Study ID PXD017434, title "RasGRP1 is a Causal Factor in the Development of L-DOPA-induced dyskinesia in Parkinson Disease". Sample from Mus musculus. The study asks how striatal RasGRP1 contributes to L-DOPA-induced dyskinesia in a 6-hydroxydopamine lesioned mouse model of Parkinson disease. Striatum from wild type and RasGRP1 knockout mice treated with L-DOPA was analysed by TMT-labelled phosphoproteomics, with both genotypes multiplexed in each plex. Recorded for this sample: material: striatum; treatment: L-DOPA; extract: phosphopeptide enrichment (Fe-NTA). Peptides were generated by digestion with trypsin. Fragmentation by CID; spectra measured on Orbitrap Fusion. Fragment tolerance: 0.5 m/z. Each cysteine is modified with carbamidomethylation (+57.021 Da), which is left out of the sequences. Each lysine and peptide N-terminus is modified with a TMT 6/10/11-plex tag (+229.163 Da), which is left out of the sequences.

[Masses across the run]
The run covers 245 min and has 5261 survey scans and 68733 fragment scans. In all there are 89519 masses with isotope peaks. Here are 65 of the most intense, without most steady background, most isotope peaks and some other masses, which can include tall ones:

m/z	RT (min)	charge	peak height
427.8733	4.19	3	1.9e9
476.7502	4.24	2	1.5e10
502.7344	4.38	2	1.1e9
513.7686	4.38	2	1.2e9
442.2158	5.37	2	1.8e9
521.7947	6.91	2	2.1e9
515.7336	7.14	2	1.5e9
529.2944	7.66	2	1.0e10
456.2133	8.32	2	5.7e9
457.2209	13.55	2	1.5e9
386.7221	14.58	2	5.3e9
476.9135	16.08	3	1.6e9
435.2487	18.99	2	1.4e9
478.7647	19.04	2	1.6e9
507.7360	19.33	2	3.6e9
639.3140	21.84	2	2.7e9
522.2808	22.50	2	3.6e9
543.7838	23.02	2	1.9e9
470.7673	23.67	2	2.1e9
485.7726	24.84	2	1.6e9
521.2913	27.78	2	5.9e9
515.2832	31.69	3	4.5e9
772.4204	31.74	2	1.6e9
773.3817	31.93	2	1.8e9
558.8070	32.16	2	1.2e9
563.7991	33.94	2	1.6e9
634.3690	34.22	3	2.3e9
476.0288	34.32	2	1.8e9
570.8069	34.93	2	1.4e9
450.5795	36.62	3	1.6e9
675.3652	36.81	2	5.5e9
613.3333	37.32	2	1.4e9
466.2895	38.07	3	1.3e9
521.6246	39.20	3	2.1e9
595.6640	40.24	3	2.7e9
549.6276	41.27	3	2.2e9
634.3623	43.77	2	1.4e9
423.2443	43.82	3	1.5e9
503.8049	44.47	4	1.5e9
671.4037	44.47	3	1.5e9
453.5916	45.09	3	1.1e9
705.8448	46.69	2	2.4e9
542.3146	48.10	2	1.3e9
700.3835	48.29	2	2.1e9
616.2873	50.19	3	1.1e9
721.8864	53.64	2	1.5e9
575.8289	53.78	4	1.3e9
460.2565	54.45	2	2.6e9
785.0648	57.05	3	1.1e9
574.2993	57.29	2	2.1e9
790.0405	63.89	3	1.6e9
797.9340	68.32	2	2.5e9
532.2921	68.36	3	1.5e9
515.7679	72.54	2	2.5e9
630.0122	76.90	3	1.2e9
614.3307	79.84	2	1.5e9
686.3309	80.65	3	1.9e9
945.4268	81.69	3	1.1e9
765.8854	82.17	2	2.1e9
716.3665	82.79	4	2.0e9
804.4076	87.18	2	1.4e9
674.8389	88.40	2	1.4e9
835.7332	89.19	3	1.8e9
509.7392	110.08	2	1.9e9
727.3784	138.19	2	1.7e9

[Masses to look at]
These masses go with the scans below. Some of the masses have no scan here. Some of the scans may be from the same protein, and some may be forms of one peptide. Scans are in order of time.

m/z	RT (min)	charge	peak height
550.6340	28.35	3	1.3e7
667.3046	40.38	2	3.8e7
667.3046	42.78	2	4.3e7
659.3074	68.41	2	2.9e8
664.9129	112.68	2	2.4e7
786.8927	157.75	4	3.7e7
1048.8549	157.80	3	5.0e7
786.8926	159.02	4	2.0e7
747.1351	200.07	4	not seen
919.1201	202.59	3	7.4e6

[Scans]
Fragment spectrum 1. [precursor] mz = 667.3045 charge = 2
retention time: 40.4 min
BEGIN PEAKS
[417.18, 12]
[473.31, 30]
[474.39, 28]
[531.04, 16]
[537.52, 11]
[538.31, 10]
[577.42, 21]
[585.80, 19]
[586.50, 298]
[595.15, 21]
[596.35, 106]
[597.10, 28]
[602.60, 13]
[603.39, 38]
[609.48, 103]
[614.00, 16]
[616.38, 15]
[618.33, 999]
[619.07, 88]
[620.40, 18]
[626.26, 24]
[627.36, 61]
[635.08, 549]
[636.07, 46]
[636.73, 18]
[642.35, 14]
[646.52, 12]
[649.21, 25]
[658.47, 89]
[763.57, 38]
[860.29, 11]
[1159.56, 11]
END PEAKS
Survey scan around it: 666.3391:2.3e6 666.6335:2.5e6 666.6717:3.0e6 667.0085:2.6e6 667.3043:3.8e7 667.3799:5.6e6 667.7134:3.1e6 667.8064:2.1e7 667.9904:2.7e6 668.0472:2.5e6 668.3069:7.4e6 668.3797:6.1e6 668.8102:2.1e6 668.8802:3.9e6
Peptide call: S(+79.97)SSM(+15.99)AAGLER
Reliability: 0.35
Runners-up: SSS(+79.97)M(+15.99)AAGLER (0.35); SS(+79.97)SM(+15.99)AAGLER (0.25)
Annotation for the first candidate: 473.31 is b3-H3PO4 | 618.33 is precursor-H3PO4++ | 620.40 is b4-H3PO4 | 658.47 is precursor-H2O++ | 763.57 is y7 | 1159.56 is b9

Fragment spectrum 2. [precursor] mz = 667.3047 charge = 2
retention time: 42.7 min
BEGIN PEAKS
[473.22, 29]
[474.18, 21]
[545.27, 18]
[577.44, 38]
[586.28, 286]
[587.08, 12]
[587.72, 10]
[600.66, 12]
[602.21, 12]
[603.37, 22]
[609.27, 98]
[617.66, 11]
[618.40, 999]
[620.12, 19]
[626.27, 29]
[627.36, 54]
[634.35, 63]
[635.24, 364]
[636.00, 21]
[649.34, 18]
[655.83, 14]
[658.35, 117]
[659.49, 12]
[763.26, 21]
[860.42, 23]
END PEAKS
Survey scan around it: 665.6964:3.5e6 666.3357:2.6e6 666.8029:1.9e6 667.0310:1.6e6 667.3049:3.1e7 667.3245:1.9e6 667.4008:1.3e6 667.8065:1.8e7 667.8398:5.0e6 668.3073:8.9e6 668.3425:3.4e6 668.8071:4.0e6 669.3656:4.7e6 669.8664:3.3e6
Peptide call: SSS(+79.97)M(+15.99)AAGLER
Reliability: 0.35
Runners-up: S(+79.97)SSM(+15.99)AAGLER (0.30); SS(+79.97)SM(+15.99)AAGLER (0.25)
Annotation for the first candidate: 473.22 is b3-H3PO4 | 618.40 is precursor-H3PO4++ | 620.12 is b4-H3PO4 | 658.35 is precursor-H2O++ | 763.26 is y7 | 860.42 is b6

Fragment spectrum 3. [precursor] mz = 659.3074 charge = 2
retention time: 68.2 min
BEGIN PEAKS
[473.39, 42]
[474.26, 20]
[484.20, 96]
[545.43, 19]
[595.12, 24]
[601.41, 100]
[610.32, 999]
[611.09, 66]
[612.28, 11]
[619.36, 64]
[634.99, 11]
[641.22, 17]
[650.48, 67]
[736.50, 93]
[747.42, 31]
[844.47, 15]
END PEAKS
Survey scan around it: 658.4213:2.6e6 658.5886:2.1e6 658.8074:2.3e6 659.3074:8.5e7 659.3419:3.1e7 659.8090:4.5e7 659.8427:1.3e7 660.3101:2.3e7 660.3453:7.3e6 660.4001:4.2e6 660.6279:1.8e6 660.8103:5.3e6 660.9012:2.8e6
Peptide call: SS(+79.97)SMAAGLER
Reliability: 0.35
Runners-up: S(+79.97)SSMAAGLER (0.30); SSS(+79.97)MAAGLER (0.25)
Annotation for the first candidate: 473.39 is b3-H3PO4 | 474.26 is y4 | 484.20 is b2 | 610.32 is precursor-H3PO4++ | 650.48 is precursor-H2O++ | 747.42 is y7 | 844.47 is b6

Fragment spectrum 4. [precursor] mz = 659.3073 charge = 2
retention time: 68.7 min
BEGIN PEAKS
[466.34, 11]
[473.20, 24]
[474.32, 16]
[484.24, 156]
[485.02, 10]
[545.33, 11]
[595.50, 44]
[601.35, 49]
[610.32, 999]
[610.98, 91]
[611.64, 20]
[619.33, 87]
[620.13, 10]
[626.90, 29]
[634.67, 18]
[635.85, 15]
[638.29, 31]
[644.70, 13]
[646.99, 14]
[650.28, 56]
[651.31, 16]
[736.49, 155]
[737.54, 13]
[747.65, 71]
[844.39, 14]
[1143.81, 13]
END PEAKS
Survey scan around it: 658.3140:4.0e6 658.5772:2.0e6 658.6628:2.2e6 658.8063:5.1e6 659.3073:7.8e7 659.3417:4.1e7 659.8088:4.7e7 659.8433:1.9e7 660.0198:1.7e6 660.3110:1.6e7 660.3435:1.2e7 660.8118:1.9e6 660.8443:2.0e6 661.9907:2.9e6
Peptide call: S(+79.97)SSMAAGLER
Reliability: 0.35
Runners-up: SS(+79.97)SMAAGLER (0.35); SSS(+79.97)MAAGLER (0.25)
Annotation for the first candidate: 473.20 is b3-H3PO4 | 484.24 is b2 | 610.32 is precursor-H3PO4++ | 650.28 is precursor-H2O++ | 844.39 is b6

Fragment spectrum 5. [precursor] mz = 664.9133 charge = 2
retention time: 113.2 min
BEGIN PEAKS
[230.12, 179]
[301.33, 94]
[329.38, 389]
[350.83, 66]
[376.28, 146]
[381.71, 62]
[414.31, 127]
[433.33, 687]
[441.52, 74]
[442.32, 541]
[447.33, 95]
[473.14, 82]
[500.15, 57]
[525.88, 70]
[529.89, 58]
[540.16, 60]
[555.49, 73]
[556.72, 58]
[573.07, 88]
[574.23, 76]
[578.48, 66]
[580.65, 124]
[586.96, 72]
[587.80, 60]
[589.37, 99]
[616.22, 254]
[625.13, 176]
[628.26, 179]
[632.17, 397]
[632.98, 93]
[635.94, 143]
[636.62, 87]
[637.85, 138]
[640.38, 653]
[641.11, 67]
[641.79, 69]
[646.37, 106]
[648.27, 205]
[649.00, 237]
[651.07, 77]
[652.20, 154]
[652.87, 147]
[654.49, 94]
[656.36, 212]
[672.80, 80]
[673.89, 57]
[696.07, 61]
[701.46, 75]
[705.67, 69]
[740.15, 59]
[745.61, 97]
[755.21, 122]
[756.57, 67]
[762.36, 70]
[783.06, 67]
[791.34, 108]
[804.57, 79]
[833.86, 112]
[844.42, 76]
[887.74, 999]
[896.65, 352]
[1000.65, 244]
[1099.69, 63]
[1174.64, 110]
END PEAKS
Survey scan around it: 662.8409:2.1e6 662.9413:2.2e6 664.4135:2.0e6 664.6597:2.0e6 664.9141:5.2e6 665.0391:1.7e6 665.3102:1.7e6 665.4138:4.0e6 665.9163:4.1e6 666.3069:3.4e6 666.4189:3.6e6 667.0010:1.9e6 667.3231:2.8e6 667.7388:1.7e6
Peptide call: VITPDTPK
Reliability: 0.60
Runners-up: something unlisted (0.40)
Annotation: 301.33 is a1 | 329.38 is b1 | 376.28 is y1 | 414.31 is a2 | 442.32 is b2 | 473.14 is y2 | 640.38 is b4 | 755.21 is b5 | 887.74 is y6 | 1000.65 is y7

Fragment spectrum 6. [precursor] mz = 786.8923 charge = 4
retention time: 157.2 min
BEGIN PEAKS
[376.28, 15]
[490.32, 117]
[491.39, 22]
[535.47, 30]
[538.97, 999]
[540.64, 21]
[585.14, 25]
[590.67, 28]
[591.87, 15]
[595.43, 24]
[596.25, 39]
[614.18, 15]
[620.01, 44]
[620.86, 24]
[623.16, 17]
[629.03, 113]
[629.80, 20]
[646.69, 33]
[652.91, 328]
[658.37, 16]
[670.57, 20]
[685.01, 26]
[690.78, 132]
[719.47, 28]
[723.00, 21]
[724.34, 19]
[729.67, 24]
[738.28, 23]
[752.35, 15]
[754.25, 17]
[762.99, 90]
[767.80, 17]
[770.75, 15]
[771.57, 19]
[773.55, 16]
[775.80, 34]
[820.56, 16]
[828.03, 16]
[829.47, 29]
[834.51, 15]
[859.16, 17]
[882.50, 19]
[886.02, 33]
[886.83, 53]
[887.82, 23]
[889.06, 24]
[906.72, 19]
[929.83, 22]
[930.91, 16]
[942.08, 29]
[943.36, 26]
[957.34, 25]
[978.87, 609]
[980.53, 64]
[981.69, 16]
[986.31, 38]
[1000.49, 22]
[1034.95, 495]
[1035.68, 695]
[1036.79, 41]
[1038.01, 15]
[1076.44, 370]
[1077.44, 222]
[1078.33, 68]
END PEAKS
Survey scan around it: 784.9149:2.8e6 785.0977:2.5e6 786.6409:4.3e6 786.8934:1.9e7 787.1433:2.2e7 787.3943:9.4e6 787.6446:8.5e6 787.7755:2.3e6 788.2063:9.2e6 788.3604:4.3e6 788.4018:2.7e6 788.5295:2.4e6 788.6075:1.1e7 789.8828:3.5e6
Peptide call: SSST(+79.97)GNLLDKDDLALPPPDYGTSSR
Reliability: 0.40
Runners-up: SSS(+79.97)TGNLLDKDDLALPPPDYGTSSR (0.25); SS(+79.97)STGNLLDKDDLALPPPDYGTSSR (0.20); S(+79.97)SSTGNLLDKDDLALPPPDYGTSSR (0.10)
Annotation for the first candidate: 490.32 is y9++ or y5-NH3 | 538.97 is y10++ | 929.83 is b14-H3PO4++ | 978.87 is b14++ | 986.31 is b15-H3PO4++ | 1034.95 is b15++ or b16-H3PO4++ | 1076.44 is y10 | 1077.44 is y10 13C

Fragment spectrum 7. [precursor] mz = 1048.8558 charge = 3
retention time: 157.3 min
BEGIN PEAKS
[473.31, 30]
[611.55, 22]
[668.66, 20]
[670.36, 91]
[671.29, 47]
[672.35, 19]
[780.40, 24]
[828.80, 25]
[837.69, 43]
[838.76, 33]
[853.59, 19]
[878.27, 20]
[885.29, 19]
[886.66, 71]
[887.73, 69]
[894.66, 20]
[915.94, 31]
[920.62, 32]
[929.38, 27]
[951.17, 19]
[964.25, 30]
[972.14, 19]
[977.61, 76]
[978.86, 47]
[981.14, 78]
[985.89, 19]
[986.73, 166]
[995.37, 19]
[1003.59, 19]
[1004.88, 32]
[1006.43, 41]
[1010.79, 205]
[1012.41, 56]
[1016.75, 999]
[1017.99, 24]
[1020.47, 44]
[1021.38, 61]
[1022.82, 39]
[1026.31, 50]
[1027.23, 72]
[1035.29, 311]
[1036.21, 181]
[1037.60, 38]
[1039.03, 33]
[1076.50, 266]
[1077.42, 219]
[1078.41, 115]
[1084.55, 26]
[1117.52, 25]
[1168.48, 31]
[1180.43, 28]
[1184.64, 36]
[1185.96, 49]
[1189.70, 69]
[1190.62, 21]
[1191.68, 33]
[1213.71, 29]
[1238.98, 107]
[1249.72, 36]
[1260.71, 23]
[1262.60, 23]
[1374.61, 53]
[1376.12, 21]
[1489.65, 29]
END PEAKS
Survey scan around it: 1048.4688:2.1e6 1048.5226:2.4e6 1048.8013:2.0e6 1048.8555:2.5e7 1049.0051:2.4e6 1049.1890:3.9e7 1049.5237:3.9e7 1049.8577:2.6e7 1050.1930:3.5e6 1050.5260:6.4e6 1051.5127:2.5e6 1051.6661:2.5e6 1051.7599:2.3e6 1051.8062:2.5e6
Peptide call: S(+79.97)SSTGNLLDKDDLALPPPDYGTSSR
Reliability: 0.40
Runners-up: SS(+79.97)STGNLLDKDDLALPPPDYGTSSR (0.20); SSS(+79.97)TGNLLDKDDLALPPPDYGTSSR (0.20); SSST(+79.97)GNLLDKDDLALPPPDYGTSSR (0.05)
Annotation for the first candidate: 473.31 is b3-H3PO4 | 670.36 is y6 | 671.29 is y6 13C | 837.69 is b12-H3PO4++ | 886.66 is b12++ | 981.14 is y16++ | 1035.29 is b15++ | 1076.50 is y10 | 1077.42 is y10 13C | 1184.64 is b9 | 1260.71 is y12

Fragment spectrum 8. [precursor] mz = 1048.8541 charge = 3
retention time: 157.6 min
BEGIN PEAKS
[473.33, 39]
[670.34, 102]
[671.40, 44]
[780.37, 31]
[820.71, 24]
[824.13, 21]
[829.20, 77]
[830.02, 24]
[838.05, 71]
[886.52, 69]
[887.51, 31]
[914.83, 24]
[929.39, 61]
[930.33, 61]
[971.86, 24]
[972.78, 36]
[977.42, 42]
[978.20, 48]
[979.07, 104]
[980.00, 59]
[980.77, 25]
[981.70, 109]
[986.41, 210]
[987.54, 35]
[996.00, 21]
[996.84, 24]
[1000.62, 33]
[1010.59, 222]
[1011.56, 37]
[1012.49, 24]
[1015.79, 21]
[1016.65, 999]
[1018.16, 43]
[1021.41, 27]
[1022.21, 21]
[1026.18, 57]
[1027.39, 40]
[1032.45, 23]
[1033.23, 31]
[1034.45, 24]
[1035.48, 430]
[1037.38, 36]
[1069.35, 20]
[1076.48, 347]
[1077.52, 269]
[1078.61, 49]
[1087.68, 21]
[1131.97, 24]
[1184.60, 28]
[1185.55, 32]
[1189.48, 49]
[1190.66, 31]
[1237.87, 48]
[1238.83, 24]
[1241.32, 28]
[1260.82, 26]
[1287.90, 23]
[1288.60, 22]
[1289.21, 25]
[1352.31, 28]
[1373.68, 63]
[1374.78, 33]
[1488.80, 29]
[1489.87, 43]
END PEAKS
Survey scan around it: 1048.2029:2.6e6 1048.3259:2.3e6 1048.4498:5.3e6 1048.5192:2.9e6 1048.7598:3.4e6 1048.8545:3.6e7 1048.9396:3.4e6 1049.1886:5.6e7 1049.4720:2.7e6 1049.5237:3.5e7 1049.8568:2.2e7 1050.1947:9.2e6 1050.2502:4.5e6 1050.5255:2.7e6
Peptide call: S(+79.97)SSTGNLLDKDDLALPPPDYGTSSR
Reliability: 0.35
Runners-up: SSS(+79.97)TGNLLDKDDLALPPPDYGTSSR (0.30); SS(+79.97)STGNLLDKDDLALPPPDYGTSSR (0.25); SSST(+79.97)GNLLDKDDLALPPPDYGTSSR (0.10)
Annotation for the first candidate: 473.33 is b3-H3PO4 | 670.34 is y6 | 671.40 is y6 13C | 886.52 is b12++ | 929.39 is b14-H3PO4++ | 986.41 is b15-H3PO4++ | 1016.65 is precursor-H3PO4+++ | 1035.48 is b15++ | 1076.48 is y10 | 1077.52 is y10 13C | 1184.60 is b9 | 1373.68 is y13 | 1488.80 is y14

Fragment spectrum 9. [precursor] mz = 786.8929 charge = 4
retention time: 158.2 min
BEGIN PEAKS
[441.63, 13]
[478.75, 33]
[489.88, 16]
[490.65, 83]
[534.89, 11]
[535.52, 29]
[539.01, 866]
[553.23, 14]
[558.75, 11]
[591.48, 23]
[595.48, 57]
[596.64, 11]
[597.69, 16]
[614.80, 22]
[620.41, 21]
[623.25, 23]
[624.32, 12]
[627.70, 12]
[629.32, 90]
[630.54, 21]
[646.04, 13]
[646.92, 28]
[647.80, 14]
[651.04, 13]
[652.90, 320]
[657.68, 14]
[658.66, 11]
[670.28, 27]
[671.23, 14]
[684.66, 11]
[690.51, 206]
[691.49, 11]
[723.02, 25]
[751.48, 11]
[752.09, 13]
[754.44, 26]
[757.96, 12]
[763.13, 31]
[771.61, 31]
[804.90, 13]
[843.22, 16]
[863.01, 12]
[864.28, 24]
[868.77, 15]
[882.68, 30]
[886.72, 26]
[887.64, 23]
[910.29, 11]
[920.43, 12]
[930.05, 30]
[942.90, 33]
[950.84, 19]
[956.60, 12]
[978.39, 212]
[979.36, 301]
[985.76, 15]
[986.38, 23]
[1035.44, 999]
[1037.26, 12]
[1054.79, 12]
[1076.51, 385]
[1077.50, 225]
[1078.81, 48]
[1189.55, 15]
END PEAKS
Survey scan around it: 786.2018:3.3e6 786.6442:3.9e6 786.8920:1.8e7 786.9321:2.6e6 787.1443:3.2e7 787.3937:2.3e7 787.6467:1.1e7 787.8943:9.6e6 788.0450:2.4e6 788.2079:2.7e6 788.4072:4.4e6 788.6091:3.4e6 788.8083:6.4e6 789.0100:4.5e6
Peptide call: SS(+79.97)STGNLLDKDDLALPPPDYGTSSR
Reliability: 0.30
Runners-up: S(+79.97)SSTGNLLDKDDLALPPPDYGTSSR (0.25); SSS(+79.97)TGNLLDKDDLALPPPDYGTSSR (0.25); SSST(+79.97)GNLLDKDDLALPPPDYGTSSR (0.10)
Annotation for the first candidate: 490.65 is y9++ | 539.01 is y10++ | 595.48 is y11++ | 670.28 is y6 | 671.23 is y6 13C | 771.61 is b10++ | 864.28 is y8-H2O | 886.72 is b12++ | 942.90 is b13++ | 978.39 is b14++ | 979.36 is y9 | 986.38 is b15-H3PO4++ | 1035.44 is b15++ | 1076.51 is y10 | 1077.50 is y10 13C

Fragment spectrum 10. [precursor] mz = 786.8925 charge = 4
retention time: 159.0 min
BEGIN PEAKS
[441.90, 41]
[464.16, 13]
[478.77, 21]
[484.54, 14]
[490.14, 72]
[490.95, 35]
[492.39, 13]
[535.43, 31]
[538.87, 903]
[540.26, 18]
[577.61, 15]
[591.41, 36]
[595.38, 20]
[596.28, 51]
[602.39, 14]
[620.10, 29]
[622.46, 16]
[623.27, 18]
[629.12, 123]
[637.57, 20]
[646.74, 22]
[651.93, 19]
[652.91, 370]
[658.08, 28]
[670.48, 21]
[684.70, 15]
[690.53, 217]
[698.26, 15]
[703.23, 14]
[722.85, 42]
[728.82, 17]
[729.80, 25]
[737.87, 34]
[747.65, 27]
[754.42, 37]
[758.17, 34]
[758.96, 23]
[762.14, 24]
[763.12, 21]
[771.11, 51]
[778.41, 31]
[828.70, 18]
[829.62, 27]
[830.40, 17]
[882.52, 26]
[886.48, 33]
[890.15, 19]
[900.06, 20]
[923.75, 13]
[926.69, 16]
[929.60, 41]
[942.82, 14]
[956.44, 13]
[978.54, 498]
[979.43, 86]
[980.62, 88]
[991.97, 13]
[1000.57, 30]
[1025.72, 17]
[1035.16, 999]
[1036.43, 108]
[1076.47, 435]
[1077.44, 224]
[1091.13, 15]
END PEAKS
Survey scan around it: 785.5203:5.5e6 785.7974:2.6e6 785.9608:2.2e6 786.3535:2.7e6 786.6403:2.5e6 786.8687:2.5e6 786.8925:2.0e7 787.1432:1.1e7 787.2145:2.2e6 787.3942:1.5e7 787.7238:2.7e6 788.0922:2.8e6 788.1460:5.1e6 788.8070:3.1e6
Peptide call: SS(+79.97)STGNLLDKDDLALPPPDYGTSSR
Reliability: 0.30
Runners-up: SSS(+79.97)TGNLLDKDDLALPPPDYGTSSR (0.30); SSST(+79.97)GNLLDKDDLALPPPDYGTSSR (0.25); S(+79.97)SSTGNLLDKDDLALPPPDYGTSSR (0.15)
Annotation for the first candidate: 538.87 is y10++ | 670.48 is y6 | 882.52 is y8 | 886.48 is b12++ | 929.60 is b14-H3PO4++ | 978.54 is b14++ | 1035.16 is b15++ | 1076.47 is y10 | 1077.44 is y10 13C

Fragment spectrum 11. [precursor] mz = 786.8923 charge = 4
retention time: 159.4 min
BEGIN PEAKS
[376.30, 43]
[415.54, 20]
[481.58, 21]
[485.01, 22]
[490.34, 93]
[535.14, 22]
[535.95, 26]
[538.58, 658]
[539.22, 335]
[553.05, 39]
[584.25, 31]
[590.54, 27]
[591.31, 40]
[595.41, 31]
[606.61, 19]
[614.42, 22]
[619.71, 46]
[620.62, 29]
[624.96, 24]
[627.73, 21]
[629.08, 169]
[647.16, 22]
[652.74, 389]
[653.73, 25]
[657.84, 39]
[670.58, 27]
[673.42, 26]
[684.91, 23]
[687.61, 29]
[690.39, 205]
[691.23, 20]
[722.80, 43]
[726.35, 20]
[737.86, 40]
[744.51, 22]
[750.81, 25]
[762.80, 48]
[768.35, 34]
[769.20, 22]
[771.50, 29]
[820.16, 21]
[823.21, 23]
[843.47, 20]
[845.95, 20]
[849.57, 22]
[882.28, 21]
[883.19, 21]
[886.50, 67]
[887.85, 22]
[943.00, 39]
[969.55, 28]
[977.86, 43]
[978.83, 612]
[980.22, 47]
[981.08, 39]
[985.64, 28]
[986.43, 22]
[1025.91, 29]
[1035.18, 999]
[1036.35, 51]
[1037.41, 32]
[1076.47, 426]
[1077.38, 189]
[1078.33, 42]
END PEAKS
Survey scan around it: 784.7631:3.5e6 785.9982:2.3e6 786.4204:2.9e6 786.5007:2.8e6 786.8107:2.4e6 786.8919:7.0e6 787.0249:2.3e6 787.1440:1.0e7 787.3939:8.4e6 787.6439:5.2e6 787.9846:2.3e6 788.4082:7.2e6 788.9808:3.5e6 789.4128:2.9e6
Peptide call: SS(+79.97)STGNLLDKDDLALPPPDYGTSSR
Reliability: 0.30
Runners-up: SSS(+79.97)TGNLLDKDDLALPPPDYGTSSR (0.30); S(+79.97)SSTGNLLDKDDLALPPPDYGTSSR (0.20); SSST(+79.97)GNLLDKDDLALPPPDYGTSSR (0.15)
Annotation for the first candidate: 490.34 is y9++ or y5-NH3 | 539.22 is y10++ | 843.47 is b6 | 978.83 is b14++ | 1035.18 is b15++ | 1076.47 is y10 | 1077.38 is y10 13C

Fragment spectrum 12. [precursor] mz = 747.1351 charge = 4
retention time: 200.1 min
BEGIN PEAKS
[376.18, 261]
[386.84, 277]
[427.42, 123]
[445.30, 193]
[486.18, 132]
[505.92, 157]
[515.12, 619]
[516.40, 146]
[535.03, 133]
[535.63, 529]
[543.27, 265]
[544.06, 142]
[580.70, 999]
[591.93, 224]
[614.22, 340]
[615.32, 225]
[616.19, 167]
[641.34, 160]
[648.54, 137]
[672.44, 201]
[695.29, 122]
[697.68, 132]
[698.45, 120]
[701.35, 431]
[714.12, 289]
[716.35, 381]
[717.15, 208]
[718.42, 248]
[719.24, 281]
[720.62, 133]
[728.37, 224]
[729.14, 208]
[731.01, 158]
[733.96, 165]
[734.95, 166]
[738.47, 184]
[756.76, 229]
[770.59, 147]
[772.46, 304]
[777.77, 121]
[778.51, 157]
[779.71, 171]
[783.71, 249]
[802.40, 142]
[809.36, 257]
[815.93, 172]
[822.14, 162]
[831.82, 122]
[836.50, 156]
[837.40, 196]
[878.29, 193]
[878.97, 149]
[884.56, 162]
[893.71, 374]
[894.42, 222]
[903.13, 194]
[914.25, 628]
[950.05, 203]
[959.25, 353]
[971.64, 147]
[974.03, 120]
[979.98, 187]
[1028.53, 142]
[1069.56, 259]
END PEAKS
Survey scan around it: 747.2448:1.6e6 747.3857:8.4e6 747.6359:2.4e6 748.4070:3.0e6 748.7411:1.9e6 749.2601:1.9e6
Peptide call: AVQLMQQMANSN(+0.98)GSILPSALSAS(+79.97)K
Reliability: 0.70
Runners-up: AVQLMQQMAN(+0.98)SNGSILPSALSAS(+79.97)K (0.15); something unlisted (0.15)
Annotation for the first candidate: 376.18 is y1 | 445.30 is y2-H3PO4 | 516.40 is y3-H3PO4 | 543.27 is y2 | 591.93 is y9++ | 614.22 is y3 | 641.34 is b4 | 648.54 is y10++ | 701.35 is y4 | 716.35 is y5-H3PO4 or b11++ | 720.62 is y12++ | 772.46 is b5 | 802.40 is b13++ | 893.71 is b15-H2O++ | 914.25 is y16++ | 959.25 is b16++ | 971.64 is y8-H3PO4 | 1028.53 is b7 | 1069.56 is y8

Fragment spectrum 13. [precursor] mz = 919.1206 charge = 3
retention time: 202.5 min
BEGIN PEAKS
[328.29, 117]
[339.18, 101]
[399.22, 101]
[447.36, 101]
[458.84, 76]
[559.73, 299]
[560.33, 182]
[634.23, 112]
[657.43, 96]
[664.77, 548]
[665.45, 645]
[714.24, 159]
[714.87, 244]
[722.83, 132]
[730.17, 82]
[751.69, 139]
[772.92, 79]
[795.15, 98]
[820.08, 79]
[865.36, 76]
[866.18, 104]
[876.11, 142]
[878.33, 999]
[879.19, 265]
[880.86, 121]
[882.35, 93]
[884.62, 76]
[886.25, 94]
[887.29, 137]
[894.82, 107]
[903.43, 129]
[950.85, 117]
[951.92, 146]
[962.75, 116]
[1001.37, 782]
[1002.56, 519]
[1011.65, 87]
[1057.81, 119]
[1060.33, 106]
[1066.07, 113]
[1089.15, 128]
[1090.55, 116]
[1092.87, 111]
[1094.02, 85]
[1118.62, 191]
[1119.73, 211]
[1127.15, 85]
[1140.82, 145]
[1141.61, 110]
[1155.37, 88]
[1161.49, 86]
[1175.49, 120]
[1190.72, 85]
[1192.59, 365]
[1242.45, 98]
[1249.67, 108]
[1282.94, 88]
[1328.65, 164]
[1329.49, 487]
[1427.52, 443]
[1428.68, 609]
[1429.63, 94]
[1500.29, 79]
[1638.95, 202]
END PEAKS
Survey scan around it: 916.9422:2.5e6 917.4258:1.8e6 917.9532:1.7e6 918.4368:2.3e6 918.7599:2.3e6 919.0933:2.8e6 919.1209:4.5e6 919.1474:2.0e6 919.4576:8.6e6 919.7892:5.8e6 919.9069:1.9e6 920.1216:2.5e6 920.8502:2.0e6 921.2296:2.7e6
Peptide call: QSS(+79.97)FEIPDDVPLPAGWEMAK
Reliability: 0.45
Runners-up: QS(+79.97)SFEIPDDVPLPAGWEMAK (0.40)
Annotation for the first candidate: 447.36 is y2 or y5++ | 559.73 is y8++ | 664.77 is y10++ | 878.33 is y14++ | 903.43 is b6-H3PO4 or b14++ | 1001.37 is b6 | 1002.56 is b6 13C | 1118.62 is y8 | 1190.72 is b19++ or y19-H2O++ | 1328.65 is y10 | 1329.49 is b10-H3PO4 | 1427.52 is b10

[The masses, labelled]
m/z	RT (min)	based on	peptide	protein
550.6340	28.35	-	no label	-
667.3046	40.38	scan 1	S(+79.97)SSM(+15.99)AAGLER (site uncertain)	Baiap2
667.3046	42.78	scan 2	SSS(+79.97)M(+15.99)AAGLER (site uncertain)	Baiap2
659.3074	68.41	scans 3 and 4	S(+79.97)SSMAAGLER (site uncertain)	Baiap2
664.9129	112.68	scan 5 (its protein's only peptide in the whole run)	VITPDTPK (uncertain)	Zcwpw1, if the peptide is right (rests on one peptide)
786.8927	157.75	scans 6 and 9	SSST(+79.97)GNLLDKDDLALPPPDYGTSSR (site uncertain)	Baiap2
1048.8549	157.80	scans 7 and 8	S(+79.97)SSTGNLLDKDDLALPPPDYGTSSR (site uncertain)	Baiap2
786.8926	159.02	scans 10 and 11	SS(+79.97)STGNLLDKDDLALPPPDYGTSSR (site uncertain)	Baiap2
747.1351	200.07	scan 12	AVQLMQQMANSN(+0.98)GSILPSALSAS(+79.97)K (uncertain)	Baiap2, if the peptide is right
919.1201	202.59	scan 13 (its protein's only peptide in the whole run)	QSS(+79.97)FEIPDDVPLPAGWEMAK (site uncertain)	Yap1 (rests on one peptide)

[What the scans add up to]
- Scans 1, 2, 3, 4, 6, 7, 8, 9, 10 and 11: 2 peptides of BAR/IMD domain-containing adapter protein 2 (Baiap2, Q8BKX1). These scans cover residues 365-374 and 453-477 of its 535 residues. Scan 12 may belong here too.